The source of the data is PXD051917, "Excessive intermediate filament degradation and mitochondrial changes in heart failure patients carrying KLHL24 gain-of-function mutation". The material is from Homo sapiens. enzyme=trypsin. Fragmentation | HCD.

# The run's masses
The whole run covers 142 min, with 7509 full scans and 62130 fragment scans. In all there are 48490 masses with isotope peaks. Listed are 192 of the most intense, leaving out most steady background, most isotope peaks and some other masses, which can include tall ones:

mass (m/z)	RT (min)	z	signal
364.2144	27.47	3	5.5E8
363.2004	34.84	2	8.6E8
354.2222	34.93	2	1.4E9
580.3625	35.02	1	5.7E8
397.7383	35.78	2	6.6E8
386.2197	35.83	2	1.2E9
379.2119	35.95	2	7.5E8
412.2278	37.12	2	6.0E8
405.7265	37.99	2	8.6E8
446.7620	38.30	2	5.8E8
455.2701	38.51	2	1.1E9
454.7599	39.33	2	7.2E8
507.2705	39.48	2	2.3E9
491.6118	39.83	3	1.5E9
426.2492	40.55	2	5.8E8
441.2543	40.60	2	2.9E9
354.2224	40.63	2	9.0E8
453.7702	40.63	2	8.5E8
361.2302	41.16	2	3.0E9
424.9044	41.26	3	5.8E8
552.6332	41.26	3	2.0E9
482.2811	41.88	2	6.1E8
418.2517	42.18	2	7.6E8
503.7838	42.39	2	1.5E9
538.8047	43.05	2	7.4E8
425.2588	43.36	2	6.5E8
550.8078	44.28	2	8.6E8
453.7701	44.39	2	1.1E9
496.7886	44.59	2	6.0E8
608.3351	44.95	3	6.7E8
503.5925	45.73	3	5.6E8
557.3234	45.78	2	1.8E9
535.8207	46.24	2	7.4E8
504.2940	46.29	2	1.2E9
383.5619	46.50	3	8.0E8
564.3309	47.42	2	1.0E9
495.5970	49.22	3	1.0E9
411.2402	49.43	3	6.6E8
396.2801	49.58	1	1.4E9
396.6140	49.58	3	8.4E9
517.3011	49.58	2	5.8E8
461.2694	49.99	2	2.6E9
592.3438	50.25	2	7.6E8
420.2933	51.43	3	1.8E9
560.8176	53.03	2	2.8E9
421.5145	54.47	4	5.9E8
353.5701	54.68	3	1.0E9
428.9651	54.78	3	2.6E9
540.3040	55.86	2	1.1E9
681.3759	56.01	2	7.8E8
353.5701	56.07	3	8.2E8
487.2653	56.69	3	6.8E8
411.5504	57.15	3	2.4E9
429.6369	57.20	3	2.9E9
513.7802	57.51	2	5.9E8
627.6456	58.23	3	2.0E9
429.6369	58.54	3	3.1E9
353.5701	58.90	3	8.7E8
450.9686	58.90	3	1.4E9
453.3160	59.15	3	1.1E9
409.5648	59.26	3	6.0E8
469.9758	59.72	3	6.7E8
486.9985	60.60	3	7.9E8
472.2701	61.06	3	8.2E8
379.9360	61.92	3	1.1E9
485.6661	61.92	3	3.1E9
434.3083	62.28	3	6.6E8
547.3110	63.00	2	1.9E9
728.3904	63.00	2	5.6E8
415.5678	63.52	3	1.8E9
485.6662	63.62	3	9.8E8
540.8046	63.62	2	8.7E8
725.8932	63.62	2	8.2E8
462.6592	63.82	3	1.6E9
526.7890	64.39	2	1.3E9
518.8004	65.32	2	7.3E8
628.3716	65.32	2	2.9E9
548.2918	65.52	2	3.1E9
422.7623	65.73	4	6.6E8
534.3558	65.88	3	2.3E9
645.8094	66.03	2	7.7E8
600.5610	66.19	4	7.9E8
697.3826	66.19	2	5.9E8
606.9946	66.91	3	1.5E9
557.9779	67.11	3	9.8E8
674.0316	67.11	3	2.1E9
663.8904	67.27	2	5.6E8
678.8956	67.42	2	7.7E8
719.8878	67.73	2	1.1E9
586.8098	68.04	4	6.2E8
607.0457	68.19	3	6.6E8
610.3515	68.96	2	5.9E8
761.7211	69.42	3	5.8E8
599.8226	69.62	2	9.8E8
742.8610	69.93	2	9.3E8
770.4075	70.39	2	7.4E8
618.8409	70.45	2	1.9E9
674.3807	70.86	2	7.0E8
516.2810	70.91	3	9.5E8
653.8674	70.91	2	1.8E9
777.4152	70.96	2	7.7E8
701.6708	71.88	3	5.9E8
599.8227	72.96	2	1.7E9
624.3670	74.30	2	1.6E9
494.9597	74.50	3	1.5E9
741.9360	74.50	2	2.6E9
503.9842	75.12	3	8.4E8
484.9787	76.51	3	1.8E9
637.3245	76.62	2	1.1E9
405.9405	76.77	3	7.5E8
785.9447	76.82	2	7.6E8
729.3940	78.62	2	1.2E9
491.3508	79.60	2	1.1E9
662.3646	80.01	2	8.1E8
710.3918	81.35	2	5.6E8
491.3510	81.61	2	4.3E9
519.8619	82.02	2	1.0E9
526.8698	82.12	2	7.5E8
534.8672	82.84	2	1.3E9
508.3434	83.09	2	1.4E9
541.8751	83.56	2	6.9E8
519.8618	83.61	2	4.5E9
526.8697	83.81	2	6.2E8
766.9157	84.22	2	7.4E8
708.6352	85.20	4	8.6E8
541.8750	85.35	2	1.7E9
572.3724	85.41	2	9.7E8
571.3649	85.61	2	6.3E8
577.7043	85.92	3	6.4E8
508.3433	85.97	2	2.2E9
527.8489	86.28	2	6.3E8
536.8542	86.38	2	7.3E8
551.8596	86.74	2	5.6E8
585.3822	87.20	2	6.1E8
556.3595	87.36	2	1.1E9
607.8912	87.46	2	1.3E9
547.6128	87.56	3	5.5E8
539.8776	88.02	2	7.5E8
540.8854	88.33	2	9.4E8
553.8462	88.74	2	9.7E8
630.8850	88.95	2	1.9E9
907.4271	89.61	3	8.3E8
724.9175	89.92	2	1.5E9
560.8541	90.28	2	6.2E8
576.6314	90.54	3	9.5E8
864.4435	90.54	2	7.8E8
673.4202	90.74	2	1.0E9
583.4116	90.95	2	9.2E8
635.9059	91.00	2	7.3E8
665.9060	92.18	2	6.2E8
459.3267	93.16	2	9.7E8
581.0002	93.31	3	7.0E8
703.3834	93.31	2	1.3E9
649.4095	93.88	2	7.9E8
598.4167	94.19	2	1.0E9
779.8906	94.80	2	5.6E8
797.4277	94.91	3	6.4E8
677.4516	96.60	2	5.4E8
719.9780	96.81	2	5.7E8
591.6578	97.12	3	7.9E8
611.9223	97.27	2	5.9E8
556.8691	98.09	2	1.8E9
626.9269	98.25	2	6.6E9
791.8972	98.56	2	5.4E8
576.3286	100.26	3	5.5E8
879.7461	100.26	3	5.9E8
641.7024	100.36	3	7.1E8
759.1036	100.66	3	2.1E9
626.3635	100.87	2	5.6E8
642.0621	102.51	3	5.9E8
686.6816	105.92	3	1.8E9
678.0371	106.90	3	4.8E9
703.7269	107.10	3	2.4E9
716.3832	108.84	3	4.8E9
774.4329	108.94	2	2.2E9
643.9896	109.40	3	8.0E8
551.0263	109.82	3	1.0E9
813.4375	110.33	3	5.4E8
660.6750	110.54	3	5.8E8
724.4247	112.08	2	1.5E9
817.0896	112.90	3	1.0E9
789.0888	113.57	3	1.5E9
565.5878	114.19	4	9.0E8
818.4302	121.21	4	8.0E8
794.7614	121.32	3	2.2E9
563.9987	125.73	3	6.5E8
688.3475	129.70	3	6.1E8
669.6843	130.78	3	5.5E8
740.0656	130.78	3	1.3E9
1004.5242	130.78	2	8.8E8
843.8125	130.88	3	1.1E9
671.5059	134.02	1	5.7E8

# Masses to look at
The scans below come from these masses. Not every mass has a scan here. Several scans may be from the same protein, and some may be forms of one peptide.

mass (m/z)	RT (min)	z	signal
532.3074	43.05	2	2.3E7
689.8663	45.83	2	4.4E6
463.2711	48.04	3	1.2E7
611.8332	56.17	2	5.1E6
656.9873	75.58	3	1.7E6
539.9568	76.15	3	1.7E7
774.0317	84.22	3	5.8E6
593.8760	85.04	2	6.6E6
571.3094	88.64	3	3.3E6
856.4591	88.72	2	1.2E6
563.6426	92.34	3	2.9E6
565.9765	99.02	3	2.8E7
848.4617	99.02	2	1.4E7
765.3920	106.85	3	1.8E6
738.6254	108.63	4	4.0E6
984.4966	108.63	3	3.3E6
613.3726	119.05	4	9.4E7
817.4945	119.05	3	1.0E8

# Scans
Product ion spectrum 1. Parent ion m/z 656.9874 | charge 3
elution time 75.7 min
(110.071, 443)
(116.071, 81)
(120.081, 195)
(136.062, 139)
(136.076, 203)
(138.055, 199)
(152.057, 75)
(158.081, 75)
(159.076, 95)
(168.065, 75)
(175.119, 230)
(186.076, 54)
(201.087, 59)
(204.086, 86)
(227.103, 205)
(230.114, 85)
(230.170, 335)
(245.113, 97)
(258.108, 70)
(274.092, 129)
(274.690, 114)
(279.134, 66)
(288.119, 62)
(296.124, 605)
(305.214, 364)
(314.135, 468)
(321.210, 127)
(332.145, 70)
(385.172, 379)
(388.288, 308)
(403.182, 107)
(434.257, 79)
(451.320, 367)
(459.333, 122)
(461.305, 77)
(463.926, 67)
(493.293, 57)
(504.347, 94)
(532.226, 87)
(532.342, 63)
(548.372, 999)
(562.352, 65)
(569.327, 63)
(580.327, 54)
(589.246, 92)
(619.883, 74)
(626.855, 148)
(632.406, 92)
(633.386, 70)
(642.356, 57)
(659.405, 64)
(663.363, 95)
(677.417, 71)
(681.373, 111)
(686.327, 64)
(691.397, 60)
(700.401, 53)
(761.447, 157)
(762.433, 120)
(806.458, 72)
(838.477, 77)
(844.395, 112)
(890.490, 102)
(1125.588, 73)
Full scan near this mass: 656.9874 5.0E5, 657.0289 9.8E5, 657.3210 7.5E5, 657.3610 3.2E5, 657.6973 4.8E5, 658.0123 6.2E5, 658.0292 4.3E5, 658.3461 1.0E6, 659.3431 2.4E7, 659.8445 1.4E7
Best match: (tmtpro)-TSSTLDSEGTFNSYR
How sure: 90%
Also possible: none found
From: TBC1 domain family member 5 (TBC1D5, Q92609)
Peak annotations:
imm. F: 120.08
imm. Y: 136.08
y1: 175.12
tag ion: 305.21
b2: 493.29
b3: 580.33
b4-H2O: 663.36
b4: 681.37
y5: 686.33
y7: 844.40

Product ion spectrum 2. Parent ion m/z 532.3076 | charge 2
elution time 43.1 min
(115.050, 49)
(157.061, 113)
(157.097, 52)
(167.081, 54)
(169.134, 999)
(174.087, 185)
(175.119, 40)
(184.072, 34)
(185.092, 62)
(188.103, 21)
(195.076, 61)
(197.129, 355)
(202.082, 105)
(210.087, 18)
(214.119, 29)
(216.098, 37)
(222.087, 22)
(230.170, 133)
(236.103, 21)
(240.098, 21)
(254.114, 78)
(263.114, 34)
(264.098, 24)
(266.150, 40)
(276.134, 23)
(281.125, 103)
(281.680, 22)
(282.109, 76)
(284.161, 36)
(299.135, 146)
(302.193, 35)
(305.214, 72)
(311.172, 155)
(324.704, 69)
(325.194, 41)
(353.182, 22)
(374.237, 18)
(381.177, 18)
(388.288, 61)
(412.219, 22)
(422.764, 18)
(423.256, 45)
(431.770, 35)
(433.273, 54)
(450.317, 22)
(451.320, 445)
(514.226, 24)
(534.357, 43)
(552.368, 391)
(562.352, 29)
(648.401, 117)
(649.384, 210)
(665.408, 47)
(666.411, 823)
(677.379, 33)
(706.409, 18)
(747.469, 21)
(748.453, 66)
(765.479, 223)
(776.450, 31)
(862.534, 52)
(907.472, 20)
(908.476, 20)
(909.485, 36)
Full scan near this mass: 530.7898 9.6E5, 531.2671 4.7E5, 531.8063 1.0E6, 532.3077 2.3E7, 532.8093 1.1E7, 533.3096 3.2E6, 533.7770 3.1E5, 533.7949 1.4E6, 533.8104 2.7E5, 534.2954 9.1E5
Best match: (ac)-AANVSGAK(tmtpro)
How sure: 55%
Also possible: none found
From: P2Y purinoceptor 11 (P2RY11, Q96G91), if the peptide is right
Peak annotations:
a2: 157.10
b2-H2O: 167.08
b2: 185.09
internal NV: 214.12
internal SGA: 216.10
b3-H2O: 281.13
b3-NH3: 282.11
b3: 299.14
tag ion: 305.21
y4-H2O^2: 324.70
y4-NH3^2: 325.19
y5-H2O^2: 374.24
b4-NH3: 381.18
y1: 451.32
y3-NH3: 562.35
y4-H2O: 648.40
y4-NH3: 649.38
y4: 666.41
y5-H2O: 747.47
y5-NH3: 748.45
y5: 765.48

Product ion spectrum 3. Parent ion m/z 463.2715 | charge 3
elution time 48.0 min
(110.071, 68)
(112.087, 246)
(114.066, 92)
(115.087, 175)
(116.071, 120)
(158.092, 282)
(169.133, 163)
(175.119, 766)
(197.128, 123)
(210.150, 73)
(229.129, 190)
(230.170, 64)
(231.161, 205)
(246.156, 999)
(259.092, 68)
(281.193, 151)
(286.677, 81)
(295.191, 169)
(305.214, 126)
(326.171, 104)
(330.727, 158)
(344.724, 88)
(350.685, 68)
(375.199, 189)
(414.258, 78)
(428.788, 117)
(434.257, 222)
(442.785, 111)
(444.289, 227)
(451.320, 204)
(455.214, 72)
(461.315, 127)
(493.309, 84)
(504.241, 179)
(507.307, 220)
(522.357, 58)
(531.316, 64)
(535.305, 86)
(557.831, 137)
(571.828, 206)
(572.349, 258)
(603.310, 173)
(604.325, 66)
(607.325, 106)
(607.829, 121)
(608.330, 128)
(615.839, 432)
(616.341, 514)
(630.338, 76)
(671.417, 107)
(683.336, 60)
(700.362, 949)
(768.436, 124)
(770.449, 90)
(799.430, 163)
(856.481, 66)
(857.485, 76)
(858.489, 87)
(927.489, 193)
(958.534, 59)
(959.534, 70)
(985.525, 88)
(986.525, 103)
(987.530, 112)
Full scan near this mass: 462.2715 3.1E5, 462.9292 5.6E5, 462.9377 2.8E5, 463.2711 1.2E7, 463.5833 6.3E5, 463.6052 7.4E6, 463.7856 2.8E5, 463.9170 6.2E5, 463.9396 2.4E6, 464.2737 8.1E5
Best match: (tmtpro)-RQVPVEEAR
How sure: 99%
Also possible: none found
From: Ras-related protein Ral-B (RALB, P11234)
Peak annotations:
imm. R-NH3: 112.09
y1-NH3: 158.09
internal VP-CO: 169.13
y1: 175.12
internal VP: 197.13
y2-NH3: 229.13
b1^2: 231.16
y2: 246.16
internal EE: 259.09
b2-NH3^2: 286.68
b2^2: 295.19
tag ion: 305.21
internal PVE: 326.17
b3^2: 344.72
y6^2: 350.69
y3: 375.20
b5^2: 442.79
internal PVEE: 455.21
b1: 461.32
y4: 504.24
b6^2: 507.31
b7^2: 571.83
b2-NH3: 572.35
y5: 603.31
b3-NH3: 671.42
y6-NH3: 683.34
y6: 700.36
y7: 799.43
y8: 927.49

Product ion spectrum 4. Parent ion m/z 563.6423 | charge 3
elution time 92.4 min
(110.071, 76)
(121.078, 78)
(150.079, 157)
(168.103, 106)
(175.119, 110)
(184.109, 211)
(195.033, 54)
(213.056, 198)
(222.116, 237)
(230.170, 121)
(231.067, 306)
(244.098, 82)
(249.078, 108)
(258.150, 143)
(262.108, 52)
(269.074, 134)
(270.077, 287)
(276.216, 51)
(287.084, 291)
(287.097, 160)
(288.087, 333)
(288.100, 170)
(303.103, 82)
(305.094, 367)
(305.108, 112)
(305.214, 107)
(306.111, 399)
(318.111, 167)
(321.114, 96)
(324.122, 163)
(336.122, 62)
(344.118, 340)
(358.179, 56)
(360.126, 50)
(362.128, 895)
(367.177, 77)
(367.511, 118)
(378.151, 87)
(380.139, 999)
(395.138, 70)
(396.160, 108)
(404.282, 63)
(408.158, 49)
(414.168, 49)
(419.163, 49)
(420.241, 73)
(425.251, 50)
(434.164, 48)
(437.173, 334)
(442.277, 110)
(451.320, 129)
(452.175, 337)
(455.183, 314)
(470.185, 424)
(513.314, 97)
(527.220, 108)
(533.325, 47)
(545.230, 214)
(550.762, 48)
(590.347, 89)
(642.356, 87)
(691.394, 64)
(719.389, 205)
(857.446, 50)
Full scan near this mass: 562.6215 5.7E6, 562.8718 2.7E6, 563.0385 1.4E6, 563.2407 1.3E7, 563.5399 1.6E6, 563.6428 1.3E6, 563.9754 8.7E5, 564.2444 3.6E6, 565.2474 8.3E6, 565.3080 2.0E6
Best match: (tmtpro)-DLGELSQEAPGLR
How sure: 90%
Also possible: none found
From: Pleckstrin homology domain-containing family O member 2 (PLEKHO2, Q8TD55)
Peak annotations:
y1: 175.12
tag ion: 305.21
b1: 420.24
y4-NH3: 425.25
y4: 442.28
y5: 513.31
b2: 533.33
b3: 590.35
y6: 642.36
a4: 691.39
b4: 719.39
y8: 857.45

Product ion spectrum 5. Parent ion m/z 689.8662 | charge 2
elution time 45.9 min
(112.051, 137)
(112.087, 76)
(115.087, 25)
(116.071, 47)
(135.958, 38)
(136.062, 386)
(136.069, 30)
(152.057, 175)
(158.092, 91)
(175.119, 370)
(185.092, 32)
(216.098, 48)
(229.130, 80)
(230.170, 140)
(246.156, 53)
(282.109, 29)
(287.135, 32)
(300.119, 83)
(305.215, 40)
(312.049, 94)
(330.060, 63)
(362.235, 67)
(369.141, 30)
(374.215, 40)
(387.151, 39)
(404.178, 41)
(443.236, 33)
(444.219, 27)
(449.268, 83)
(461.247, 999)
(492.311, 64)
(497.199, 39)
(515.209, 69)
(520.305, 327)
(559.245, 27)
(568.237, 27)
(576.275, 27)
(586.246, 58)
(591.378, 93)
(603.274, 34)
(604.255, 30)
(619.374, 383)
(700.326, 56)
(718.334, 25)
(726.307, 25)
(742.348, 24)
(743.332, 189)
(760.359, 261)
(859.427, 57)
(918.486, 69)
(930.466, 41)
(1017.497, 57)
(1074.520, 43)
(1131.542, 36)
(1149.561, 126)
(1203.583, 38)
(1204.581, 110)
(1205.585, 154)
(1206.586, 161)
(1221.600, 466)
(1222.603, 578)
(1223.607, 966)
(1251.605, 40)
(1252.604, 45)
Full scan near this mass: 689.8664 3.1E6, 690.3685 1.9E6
Best match: (tmtpro)-GSAVPSDSQAR
How sure: 99%
Also possible: none found
From: Single-stranded DNA-binding protein 4 (SSBP4, Q9BWG4)
Peak annotations:
imm. R-NH3: 112.09
y1-NH3: 158.09
y1: 175.12
internal PS: 185.09
internal SQ: 216.10
y2-NH3: 229.13
y2: 246.16
internal PSD-H2O: 282.11
internal SQA: 287.14
internal PSD: 300.12
tag ion: 305.22
b1: 362.24
y3: 374.22
internal PSDS: 387.15
y4-H2O: 443.24
y4-NH3: 444.22
b2: 449.27
y4: 461.25
a3: 492.31
internal PSDSQ: 515.21
b3: 520.31
y5-NH3: 559.25
y5: 576.28
internal PSDSQA: 586.25
a4: 591.38
b4: 619.37
y7-H2O: 742.35
y7-NH3: 743.33
y7: 760.36
y8: 859.43
b7: 918.49
y9: 930.47
y10: 1017.50

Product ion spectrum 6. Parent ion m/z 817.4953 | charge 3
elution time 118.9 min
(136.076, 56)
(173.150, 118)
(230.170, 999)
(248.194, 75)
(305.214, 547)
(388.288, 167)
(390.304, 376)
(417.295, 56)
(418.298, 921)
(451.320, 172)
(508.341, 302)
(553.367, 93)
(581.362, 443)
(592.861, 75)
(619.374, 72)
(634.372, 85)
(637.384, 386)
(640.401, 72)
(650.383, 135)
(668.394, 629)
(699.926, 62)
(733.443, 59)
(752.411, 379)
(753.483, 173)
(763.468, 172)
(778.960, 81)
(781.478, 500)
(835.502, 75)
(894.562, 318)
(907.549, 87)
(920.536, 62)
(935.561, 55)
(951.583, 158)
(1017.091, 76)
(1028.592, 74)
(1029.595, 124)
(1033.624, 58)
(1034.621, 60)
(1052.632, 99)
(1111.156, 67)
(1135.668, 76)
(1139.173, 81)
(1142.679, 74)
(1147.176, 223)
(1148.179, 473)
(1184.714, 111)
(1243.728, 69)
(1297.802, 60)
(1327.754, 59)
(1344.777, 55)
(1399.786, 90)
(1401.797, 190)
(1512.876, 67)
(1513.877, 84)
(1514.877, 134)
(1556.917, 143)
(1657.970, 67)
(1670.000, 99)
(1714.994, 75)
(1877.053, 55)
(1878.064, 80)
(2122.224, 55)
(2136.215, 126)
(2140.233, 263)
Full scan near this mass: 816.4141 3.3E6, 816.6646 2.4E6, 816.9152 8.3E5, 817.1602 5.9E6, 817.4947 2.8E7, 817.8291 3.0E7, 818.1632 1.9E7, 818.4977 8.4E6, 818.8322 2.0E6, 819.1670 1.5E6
Best match: (tmtpro)-LYSILGTTLK(tmtpro)DEGK(tmtpro)
How sure: 99%
Also possible: none found
From: WD repeat-containing protein 1 (WDR1, O75083)
Peak annotations:
imm. Y: 136.08
tag ion: 305.21
a1: 390.30
b1: 418.30
y1: 451.32
y2: 508.34
a2: 553.37
b2: 581.36
y5^2: 592.86
y3-H2O: 619.37
y3: 637.38
a3: 640.40
b3-H2O: 650.38
b3: 668.39
y7^2: 699.93
y4: 752.41
a4: 753.48
b4-H2O: 763.47
y9^2: 778.96
b4: 781.48
y10^2: 835.50
b5: 894.56
b11^2: 907.55
y12^2: 935.56
b6: 951.58
y13^2: 1017.09
b7-H2O: 1034.62
b7: 1052.63
b8-H2O: 1135.67
y5: 1184.71
y6: 1297.80
y9: 1556.92
y10: 1670.00

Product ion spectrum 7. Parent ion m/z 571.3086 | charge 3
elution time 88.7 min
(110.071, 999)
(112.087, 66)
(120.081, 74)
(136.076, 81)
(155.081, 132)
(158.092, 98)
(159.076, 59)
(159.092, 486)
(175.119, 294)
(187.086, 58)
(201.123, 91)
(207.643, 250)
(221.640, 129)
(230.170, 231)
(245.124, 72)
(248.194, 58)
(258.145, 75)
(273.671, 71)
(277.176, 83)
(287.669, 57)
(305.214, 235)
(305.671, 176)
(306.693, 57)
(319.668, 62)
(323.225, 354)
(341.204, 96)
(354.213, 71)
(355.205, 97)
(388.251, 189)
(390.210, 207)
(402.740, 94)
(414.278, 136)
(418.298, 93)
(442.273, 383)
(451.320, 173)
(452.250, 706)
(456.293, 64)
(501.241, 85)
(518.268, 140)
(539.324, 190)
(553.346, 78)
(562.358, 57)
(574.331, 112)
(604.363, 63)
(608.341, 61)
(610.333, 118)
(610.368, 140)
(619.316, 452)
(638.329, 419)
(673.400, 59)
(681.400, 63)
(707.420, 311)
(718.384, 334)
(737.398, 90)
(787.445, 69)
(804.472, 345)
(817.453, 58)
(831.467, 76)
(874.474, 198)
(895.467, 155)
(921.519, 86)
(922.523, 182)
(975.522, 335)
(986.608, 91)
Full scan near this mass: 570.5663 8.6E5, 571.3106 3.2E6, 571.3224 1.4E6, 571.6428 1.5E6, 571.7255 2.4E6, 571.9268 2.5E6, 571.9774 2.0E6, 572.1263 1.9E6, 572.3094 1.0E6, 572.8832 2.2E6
Best match: (tmtpro)-M(ox)WVTGVVTQGASR
How sure: 99%
Also possible: none found
From: Lactadherin (MFGE8, Q08431)
Peak annotations:
imm. R-NH3: 112.09
y1-NH3: 158.09
imm. W: 159.09
y1: 175.12
y2-NH3: 245.12
internal VTG: 258.15
tag ion: 305.21
y4: 390.21
b1: 452.25
y5-NH3: 501.24
y5: 518.27
b2-CH4SO: 574.33
a2: 610.33
y6: 619.32
b2: 638.33
b3-CH4SO: 673.40
y7: 718.38
b3: 737.40
y8: 817.45
b5-CH4SO: 831.47
y9: 874.47
b5: 895.47
y10: 975.52

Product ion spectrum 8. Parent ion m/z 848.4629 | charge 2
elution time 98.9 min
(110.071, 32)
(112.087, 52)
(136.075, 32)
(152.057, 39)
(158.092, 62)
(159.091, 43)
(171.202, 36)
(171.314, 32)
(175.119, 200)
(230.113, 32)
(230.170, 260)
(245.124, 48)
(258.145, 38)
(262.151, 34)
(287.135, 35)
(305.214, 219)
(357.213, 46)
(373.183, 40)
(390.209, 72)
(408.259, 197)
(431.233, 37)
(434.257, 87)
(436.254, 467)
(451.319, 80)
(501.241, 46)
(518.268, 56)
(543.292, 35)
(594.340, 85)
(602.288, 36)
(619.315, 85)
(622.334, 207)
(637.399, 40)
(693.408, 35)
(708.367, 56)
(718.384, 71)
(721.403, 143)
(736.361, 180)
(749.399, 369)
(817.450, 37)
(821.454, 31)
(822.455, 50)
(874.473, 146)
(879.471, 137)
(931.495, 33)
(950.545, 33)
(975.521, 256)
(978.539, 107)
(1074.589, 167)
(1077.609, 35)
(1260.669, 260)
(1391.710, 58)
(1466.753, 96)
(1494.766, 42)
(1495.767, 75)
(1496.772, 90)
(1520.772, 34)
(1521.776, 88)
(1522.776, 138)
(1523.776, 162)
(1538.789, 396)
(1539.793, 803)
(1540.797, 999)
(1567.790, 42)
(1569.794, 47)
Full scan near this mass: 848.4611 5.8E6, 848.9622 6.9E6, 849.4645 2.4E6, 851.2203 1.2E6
Relative to scan 7, the neutral mass is about 15.99 Da lighter. Recurring here: scan 7's y1, y4, y5, y6, y7, y8, y9 and y10. Shifted by that mass: that scan's b1 to 436.25, b2 to 622.33, b3 to 721.40, b5 to 879.47.
Best match: (tmtpro)-MWVTGVVTQGASR
How sure: 99%
Also possible: none found
From: Lactadherin (MFGE8, Q08431)
Peak annotations:
imm. R-NH3: 112.09
y1-NH3: 158.09
imm. W: 159.09
y1: 175.12
y2-NH3: 245.12
internal VTG: 258.15
y2: 262.15
internal TQG: 287.14
tag ion: 305.21
internal VTGV: 357.21
y4-NH3: 373.18
y4: 390.21
a1: 408.26
b1: 436.25
y5-NH3: 501.24
y5: 518.27
a2: 594.34
y6-NH3: 602.29
y6: 619.32
b2: 622.33
a3: 693.41
y7: 718.38
b3: 721.40
y8: 817.45
b4: 822.46
y9: 874.47
b5: 879.47
a6: 950.55
y10: 975.52
b6: 978.54
y11: 1074.59
b7: 1077.61
y12: 1260.67

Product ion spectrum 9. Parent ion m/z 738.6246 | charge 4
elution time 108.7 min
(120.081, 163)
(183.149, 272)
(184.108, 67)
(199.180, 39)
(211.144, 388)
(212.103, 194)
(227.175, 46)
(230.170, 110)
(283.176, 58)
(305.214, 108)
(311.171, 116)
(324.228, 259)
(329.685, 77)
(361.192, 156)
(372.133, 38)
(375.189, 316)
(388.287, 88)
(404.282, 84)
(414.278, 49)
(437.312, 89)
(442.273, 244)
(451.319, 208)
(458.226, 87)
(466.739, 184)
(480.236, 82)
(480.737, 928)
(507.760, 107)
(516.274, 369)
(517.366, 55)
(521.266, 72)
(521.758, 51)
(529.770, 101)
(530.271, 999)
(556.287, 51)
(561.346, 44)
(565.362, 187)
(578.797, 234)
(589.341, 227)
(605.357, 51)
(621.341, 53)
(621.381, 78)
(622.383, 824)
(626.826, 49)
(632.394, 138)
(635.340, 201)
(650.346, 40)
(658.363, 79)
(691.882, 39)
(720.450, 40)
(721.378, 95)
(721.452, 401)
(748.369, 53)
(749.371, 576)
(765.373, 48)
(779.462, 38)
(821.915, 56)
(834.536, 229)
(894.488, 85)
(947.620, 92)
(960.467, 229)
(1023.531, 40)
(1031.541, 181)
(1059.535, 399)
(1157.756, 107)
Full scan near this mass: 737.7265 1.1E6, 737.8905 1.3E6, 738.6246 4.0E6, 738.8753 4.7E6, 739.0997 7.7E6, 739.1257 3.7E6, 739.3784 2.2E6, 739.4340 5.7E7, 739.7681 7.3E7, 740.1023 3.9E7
Best match: (tmtpro)-VIDFDENTALDDAEEESFRK(tmtpro)
How sure: 90%
Also possible: none found
From: Reticulocalbin-2 (RCN2, Q14257)
Peak annotations:
imm. F: 120.08
tag ion: 305.21
b1: 404.28
y1: 451.32
b2: 517.37
b3: 632.39
y8^2: 650.35
y10^2: 765.37
b4: 779.46
y11^2: 821.92
b5: 894.49
b6: 1023.53

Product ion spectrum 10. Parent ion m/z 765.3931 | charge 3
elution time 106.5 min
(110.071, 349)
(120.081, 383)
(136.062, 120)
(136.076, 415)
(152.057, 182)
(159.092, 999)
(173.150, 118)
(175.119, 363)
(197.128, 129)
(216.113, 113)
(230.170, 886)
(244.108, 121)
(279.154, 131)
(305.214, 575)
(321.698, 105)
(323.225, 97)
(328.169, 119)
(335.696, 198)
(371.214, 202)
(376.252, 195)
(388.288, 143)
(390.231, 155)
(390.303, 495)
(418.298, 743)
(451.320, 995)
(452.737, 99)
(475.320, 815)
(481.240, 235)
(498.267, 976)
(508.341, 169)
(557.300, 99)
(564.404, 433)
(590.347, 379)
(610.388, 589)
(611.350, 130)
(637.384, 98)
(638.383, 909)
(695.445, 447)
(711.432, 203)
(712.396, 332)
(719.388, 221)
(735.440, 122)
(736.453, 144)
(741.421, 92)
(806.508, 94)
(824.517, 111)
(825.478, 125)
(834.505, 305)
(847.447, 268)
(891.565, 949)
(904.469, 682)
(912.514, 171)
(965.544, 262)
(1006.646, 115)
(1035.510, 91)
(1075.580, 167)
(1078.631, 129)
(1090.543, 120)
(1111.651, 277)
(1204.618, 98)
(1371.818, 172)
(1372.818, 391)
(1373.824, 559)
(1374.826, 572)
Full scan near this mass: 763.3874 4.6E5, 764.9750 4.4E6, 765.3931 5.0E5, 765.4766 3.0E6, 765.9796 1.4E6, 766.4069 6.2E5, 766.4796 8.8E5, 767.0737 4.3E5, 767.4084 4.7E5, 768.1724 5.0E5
Best match: (tmtpro)-AVDEQGWEYSITIPPER
How sure: 99%
Also possible: none found
From: Dysferlin (DYSF, O75923)
Peak annotations:
imm. Y: 136.08
imm. W: 159.09
y1: 175.12
tag ion: 305.21
b1: 376.25
b2: 475.32
y4-NH3: 481.24
y4: 498.27
b3: 590.35
y5: 611.35
y6: 712.40
b4: 719.39
y7: 825.48
b5: 847.45
b6: 904.47
y8: 912.51
y9: 1075.58
b7: 1090.54
y10: 1204.62
Probably co-isolated: (tmtpro)-IGYPVMIK(tmtpro), charge 2, m/z 764.97; its peaks: y1 451.32, y2 564.40, b3 638.38, y3 695.45, b4 735.44, b5 834.51, y5 891.57, b6 965.54, b7 1078.63, y7 1111.65

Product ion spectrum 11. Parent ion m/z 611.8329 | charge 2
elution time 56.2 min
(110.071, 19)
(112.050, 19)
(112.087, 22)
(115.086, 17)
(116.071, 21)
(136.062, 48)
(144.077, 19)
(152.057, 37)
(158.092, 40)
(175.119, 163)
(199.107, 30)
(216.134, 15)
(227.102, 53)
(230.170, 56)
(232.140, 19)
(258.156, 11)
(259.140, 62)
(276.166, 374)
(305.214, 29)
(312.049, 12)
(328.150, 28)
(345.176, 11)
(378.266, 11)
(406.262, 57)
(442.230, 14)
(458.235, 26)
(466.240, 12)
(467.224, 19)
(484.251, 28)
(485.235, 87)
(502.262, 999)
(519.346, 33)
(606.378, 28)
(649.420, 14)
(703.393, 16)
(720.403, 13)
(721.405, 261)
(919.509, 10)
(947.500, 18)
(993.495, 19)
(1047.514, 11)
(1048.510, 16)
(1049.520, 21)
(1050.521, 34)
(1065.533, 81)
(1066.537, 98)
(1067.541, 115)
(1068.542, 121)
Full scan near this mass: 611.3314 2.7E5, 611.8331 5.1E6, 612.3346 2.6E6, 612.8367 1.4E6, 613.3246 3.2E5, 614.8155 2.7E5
Best match: (tmtpro)-TLSDPETR
How sure: 99%
Also possible: none found
From: WD repeat-containing protein 1 (WDR1, O75083)
Peak annotations:
imm. R-NH3: 112.09
y1-NH3: 158.09
y1: 175.12
internal PE-CO: 199.11
internal PE: 227.10
y2-H2O: 258.16
y2-NH3: 259.14
y2: 276.17
tag ion: 305.21
internal PET: 328.15
a1: 378.27
b1: 406.26
y4-H2O: 484.25
y4-NH3: 485.24
y4: 502.26
b2: 519.35
b3: 606.38
b4-H2O: 703.39
b4: 721.41
a6: 919.51
b6: 947.50

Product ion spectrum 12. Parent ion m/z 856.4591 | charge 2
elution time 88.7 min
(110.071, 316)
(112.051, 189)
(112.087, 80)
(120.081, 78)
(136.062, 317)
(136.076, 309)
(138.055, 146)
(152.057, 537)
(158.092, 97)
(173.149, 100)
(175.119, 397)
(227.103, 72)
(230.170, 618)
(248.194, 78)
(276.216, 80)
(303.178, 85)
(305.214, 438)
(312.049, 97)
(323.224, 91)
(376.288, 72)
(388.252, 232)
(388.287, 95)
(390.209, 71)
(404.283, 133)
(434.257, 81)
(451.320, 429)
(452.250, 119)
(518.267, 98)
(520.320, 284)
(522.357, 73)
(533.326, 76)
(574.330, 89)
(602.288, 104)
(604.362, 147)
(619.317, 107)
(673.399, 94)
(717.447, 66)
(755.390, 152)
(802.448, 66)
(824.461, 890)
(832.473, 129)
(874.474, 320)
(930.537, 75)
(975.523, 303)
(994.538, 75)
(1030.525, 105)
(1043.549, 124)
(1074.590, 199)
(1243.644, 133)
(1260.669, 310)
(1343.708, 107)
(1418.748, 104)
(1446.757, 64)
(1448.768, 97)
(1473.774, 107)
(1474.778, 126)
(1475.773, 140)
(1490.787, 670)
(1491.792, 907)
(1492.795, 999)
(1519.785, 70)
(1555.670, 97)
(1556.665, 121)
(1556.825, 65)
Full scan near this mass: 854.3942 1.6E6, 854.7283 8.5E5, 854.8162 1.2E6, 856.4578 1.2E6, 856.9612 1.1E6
Same neutral mass as scan 7, in a different charge state and at about the same time. The peaks in common include scan 7's b1, y1, y4, y5, y6, y9 and y10.
Best match: (tmtpro)-M(ox)WVTGVVTQGASR
How sure: 99%
Also possible: none found
From: Lactadherin (MFGE8, Q08431)
Peak annotations:
imm. R-NH3: 112.09
y1-NH3: 158.09
y1: 175.12
tag ion: 305.21
y4: 390.21
b1: 452.25
y5: 518.27
b2-CH4SO: 574.33
y6-NH3: 602.29
y6: 619.32
b3-CH4SO: 673.40
p-CH4SO^2: 824.46
y9: 874.47
b6-CH4SO: 930.54
y10: 975.52
b6: 994.54
y11: 1074.59
y12-NH3: 1243.64
y12: 1260.67
b12-H2O: 1519.79

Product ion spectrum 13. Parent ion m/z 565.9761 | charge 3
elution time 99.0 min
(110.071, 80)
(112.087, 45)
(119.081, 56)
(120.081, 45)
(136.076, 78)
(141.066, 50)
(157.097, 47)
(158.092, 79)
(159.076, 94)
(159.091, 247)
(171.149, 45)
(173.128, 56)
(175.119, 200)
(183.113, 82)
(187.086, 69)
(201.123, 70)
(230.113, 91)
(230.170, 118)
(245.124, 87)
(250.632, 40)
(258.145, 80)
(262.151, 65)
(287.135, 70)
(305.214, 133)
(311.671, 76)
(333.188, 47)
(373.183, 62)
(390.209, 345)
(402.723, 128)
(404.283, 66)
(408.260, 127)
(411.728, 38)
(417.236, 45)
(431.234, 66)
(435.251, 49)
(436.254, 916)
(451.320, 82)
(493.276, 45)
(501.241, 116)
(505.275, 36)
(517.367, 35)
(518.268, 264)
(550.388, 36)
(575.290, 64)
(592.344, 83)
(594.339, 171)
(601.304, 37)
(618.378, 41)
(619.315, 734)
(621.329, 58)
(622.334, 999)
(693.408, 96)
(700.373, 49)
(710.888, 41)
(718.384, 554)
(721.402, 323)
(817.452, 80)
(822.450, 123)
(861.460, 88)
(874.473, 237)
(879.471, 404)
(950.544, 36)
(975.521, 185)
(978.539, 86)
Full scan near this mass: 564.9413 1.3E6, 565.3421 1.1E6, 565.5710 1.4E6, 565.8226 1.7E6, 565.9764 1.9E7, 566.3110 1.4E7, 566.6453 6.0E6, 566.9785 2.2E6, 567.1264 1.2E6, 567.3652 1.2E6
Same neutral mass as scan 8, at another charge and at about the same time. Shared peaks include that scan's y2, y4, y5, y6, y7, y8, y9 and y10.
Best match: (tmtpro)-MWVTGVVTQGASR
How sure: 99%
Also possible: none found
From: Lactadherin (MFGE8, Q08431)
Peak annotations:
imm. R-NH3: 112.09
internal TG-H2O: 141.07
internal GV: 157.10
y1-NH3: 158.09
internal TG: 159.08
imm. W: 159.09
internal VT-CO: 173.13
y1: 175.12
internal VT-H2O: 183.11
internal VT: 201.12
internal TQ: 230.11
y2-NH3: 245.12
y5-H2O^2: 250.63
internal VTG: 258.15
y2: 262.15
internal TQG: 287.14
tag ion: 305.21
y3: 333.19
y4-NH3: 373.18
y4: 390.21
a1: 408.26
b1: 436.25
y5-NH3: 501.24
y5: 518.27
a2: 594.34
y6-H2O: 601.30
y6: 619.32
b2: 622.33
a3: 693.41
y7-H2O: 700.37
y7: 718.38
b3: 721.40
y8: 817.45
b4: 822.45
b5-H2O: 861.46
y9: 874.47
b5: 879.47
a6: 950.54
y10: 975.52
b6: 978.54

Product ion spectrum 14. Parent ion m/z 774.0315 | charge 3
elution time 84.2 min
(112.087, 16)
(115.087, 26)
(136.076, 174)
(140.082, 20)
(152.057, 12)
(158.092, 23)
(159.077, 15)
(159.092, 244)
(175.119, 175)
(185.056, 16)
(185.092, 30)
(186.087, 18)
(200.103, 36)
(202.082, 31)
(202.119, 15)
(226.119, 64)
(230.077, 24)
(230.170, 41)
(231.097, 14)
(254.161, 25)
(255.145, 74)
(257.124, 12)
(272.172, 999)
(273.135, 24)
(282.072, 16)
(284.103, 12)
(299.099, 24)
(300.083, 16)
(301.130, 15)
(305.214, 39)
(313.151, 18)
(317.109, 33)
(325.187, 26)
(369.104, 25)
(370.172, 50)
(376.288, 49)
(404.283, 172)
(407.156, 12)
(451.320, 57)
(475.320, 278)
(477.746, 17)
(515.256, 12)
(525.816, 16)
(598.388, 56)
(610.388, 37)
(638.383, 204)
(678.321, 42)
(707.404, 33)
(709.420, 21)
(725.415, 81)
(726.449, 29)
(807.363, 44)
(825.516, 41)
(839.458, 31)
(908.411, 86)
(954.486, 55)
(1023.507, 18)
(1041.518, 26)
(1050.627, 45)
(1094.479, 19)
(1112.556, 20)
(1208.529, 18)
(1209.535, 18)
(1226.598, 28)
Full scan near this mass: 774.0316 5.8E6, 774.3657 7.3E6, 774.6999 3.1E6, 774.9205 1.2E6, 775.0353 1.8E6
Best match: (tmtpro)-VAYSNDSANWTEYQDPR
How sure: 99%
Also possible: none found
From: Lactadherin (MFGE8, Q08431)
Peak annotations:
imm. R-NH3: 112.09
imm. Y: 136.08
y1-NH3: 158.09
internal SA: 159.08
imm. W: 159.09
y1: 175.12
internal AN: 186.09
internal SN: 202.08
internal ND: 230.08
internal TE: 231.10
y2-H2O: 254.16
y2-NH3: 255.15
y2: 272.17
internal NW-CO: 273.14
internal SND-H2O: 299.10
internal NW: 301.13
tag ion: 305.21
internal SND: 317.11
y3-NH3: 370.17
a1: 376.29
b1: 404.28
internal YQD: 407.16
b2: 475.32
y4: 515.26
a3: 610.39
b3: 638.38
y5: 678.32
b4-H2O: 707.40
b4: 725.42
y6: 807.36
b5: 839.46
y7: 908.41
b6: 954.49
b7-H2O: 1023.51
b7: 1041.52
b8: 1112.56
y9: 1208.53
y9 isotope: 1209.54
b9: 1226.60

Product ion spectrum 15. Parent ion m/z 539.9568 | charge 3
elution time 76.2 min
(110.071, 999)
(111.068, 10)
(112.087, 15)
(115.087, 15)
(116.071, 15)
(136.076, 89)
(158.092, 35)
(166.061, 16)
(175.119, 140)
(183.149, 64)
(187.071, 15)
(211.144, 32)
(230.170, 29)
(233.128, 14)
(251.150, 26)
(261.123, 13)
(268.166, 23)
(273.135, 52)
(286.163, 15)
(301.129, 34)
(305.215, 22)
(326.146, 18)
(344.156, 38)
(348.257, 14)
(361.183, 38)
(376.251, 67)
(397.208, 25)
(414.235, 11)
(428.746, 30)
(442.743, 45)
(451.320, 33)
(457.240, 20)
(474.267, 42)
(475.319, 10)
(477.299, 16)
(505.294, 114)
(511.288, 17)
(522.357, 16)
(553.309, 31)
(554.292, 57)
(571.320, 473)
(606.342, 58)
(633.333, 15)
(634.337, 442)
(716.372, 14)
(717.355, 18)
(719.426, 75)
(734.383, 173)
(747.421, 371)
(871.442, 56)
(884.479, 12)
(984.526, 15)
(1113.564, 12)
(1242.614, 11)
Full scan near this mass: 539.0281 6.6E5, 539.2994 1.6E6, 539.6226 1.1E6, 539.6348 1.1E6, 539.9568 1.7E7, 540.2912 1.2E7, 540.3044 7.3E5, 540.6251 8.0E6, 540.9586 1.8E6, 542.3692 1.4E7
Best match: (tmtpro)-AEELHYPLGER
How sure: 99%
Also possible: none found
From: Reticulocalbin-2 (RCN2, Q14257)
Peak annotations:
imm. H: 110.07
imm. R-NH3: 112.09
imm. Y: 136.08
y1-NH3: 158.09
y1: 175.12
internal PL-CO: 183.15
internal GE: 187.07
internal PL: 211.14
internal YP-CO: 233.13
internal LH: 251.15
internal YP: 261.12
internal PLG: 268.17
internal HY-CO: 273.14
y5^2: 286.16
internal HY: 301.13
tag ion: 305.22
y3-NH3: 344.16
a1: 348.26
y3: 361.18
b1: 376.25
internal PLGE: 397.21
b5^2: 442.74
y4-NH3: 457.24
y4: 474.27
a2: 477.30
b2: 505.29
y5-H2O: 553.31
y5-NH3: 554.29
y5: 571.32
a3: 606.34
b3: 634.34
y6-H2O: 716.37
y6-NH3: 717.36
a4: 719.43
y6: 734.38
b4: 747.42
y7: 871.44
b5: 884.48
y8: 984.53
y9: 1113.56
y10: 1242.61

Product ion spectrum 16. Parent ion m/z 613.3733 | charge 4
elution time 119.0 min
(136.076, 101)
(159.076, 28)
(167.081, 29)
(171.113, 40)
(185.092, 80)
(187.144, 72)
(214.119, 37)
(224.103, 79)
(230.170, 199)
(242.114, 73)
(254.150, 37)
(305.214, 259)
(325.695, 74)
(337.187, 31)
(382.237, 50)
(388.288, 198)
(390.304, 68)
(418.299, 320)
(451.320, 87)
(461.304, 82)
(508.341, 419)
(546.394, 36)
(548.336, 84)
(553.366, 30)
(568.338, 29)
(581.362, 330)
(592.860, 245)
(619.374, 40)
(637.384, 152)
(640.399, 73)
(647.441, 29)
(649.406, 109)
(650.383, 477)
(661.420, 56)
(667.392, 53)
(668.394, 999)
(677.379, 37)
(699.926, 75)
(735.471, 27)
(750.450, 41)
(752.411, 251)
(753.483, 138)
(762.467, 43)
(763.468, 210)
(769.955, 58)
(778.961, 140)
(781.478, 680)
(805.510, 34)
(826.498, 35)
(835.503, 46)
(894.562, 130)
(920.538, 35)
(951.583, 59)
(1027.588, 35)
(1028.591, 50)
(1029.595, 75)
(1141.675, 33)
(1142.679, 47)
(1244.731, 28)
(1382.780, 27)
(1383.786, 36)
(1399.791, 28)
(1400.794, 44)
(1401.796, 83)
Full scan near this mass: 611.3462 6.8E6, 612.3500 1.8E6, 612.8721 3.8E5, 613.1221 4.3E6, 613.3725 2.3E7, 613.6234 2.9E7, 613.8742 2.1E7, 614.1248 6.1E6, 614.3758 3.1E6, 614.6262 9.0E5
Same neutral mass as scan 6, at another charge and at about the same time. Recurring here: that scan's y1, y2, y3, y4, y5^2, y7^2, y9^2 and y10^2.
Best match: (tmtpro)-LYSILGTTLK(tmtpro)DEGK(tmtpro)
How sure: 99%
Also possible: none found
From: WD repeat-containing protein 1 (WDR1, O75083)
Peak annotations:
imm. Y: 136.08
internal GT: 159.08
internal LG: 171.11
tag ion: 305.21
a1: 390.30
b1: 418.30
y1: 451.32
y2: 508.34
internal LK(tmtpro): 546.39
internal K(tmtpro)D: 548.34
a2: 553.37
b2: 581.36
y5^2: 592.86
y3-H2O: 619.37
y3: 637.38
a3: 640.40
internal TLK(tmtpro): 647.44
y6^2: 649.41
b3-H2O: 650.38
internal LK(tmtpro)D: 661.42
b3: 668.39
internal K(tmtpro)DE: 677.38
y7^2: 699.93
y8^2: 750.45
y4: 752.41
a4: 753.48
internal TLK(tmtpro)D: 762.47
b4-H2O: 763.47
y9-H2O^2: 769.96
y9^2: 778.96
b4: 781.48
y10-H2O^2: 826.50
y10^2: 835.50
b5: 894.56
b6: 951.58

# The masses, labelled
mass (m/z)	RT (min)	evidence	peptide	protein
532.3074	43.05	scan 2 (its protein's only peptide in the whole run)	(ac)-AANVSGAK(tmtpro) (uncertain)	P2RY11, if the peptide is right (rests on one peptide)
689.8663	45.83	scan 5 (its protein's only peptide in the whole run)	(tmtpro)-GSAVPSDSQAR	SSBP4 (rests on one peptide)
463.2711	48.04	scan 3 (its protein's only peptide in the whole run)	(tmtpro)-RQVPVEEAR	RALB (rests on one peptide)
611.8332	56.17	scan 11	(tmtpro)-TLSDPETR	WDR1
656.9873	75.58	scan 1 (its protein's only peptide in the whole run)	(tmtpro)-TSSTLDSEGTFNSYR	TBC1D5 (rests on one peptide)
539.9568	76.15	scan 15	(tmtpro)-AEELHYPLGER	RCN2
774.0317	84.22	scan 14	(tmtpro)-VAYSNDSANWTEYQDPR	MFGE8
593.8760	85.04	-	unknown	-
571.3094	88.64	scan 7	(tmtpro)-M(ox)WVTGVVTQGASR	MFGE8
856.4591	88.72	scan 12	(tmtpro)-M(ox)WVTGVVTQGASR	MFGE8
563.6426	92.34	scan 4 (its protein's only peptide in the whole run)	(tmtpro)-DLGELSQEAPGLR	PLEKHO2 (rests on one peptide)
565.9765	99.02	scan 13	(tmtpro)-MWVTGVVTQGASR	MFGE8
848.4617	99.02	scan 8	(tmtpro)-MWVTGVVTQGASR	MFGE8
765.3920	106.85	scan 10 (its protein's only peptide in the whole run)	(tmtpro)-AVDEQGWEYSITIPPER	DYSF (rests on one peptide)
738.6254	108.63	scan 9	(tmtpro)-VIDFDENTALDDAEEESFRK(tmtpro)	RCN2
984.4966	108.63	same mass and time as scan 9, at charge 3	(tmtpro)-VIDFDENTALDDAEEESFRK(tmtpro)	RCN2
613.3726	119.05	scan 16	(tmtpro)-LYSILGTTLK(tmtpro)DEGK(tmtpro)	WDR1
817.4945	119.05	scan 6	(tmtpro)-LYSILGTTLK(tmtpro)DEGK(tmtpro)	WDR1

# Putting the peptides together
- Scans 6, 11 and 16: 2 peptides of WD repeat-containing protein 1 (WDR1, O75083). These scans cover residues 471-484 and 560-567 of its 606 residues.
- Scans 7, 8, 12, 13 and 14: 2 peptides of Lactadherin (MFGE8, Q08431). These scans cover residues 136-148 and 321-337 of its 387 residues.
- Scans 9 and 15: 2 peptides of Reticulocalbin-2 (RCN2, Q14257). These scans cover residues 25-35 and 130-149 of its 317 residues.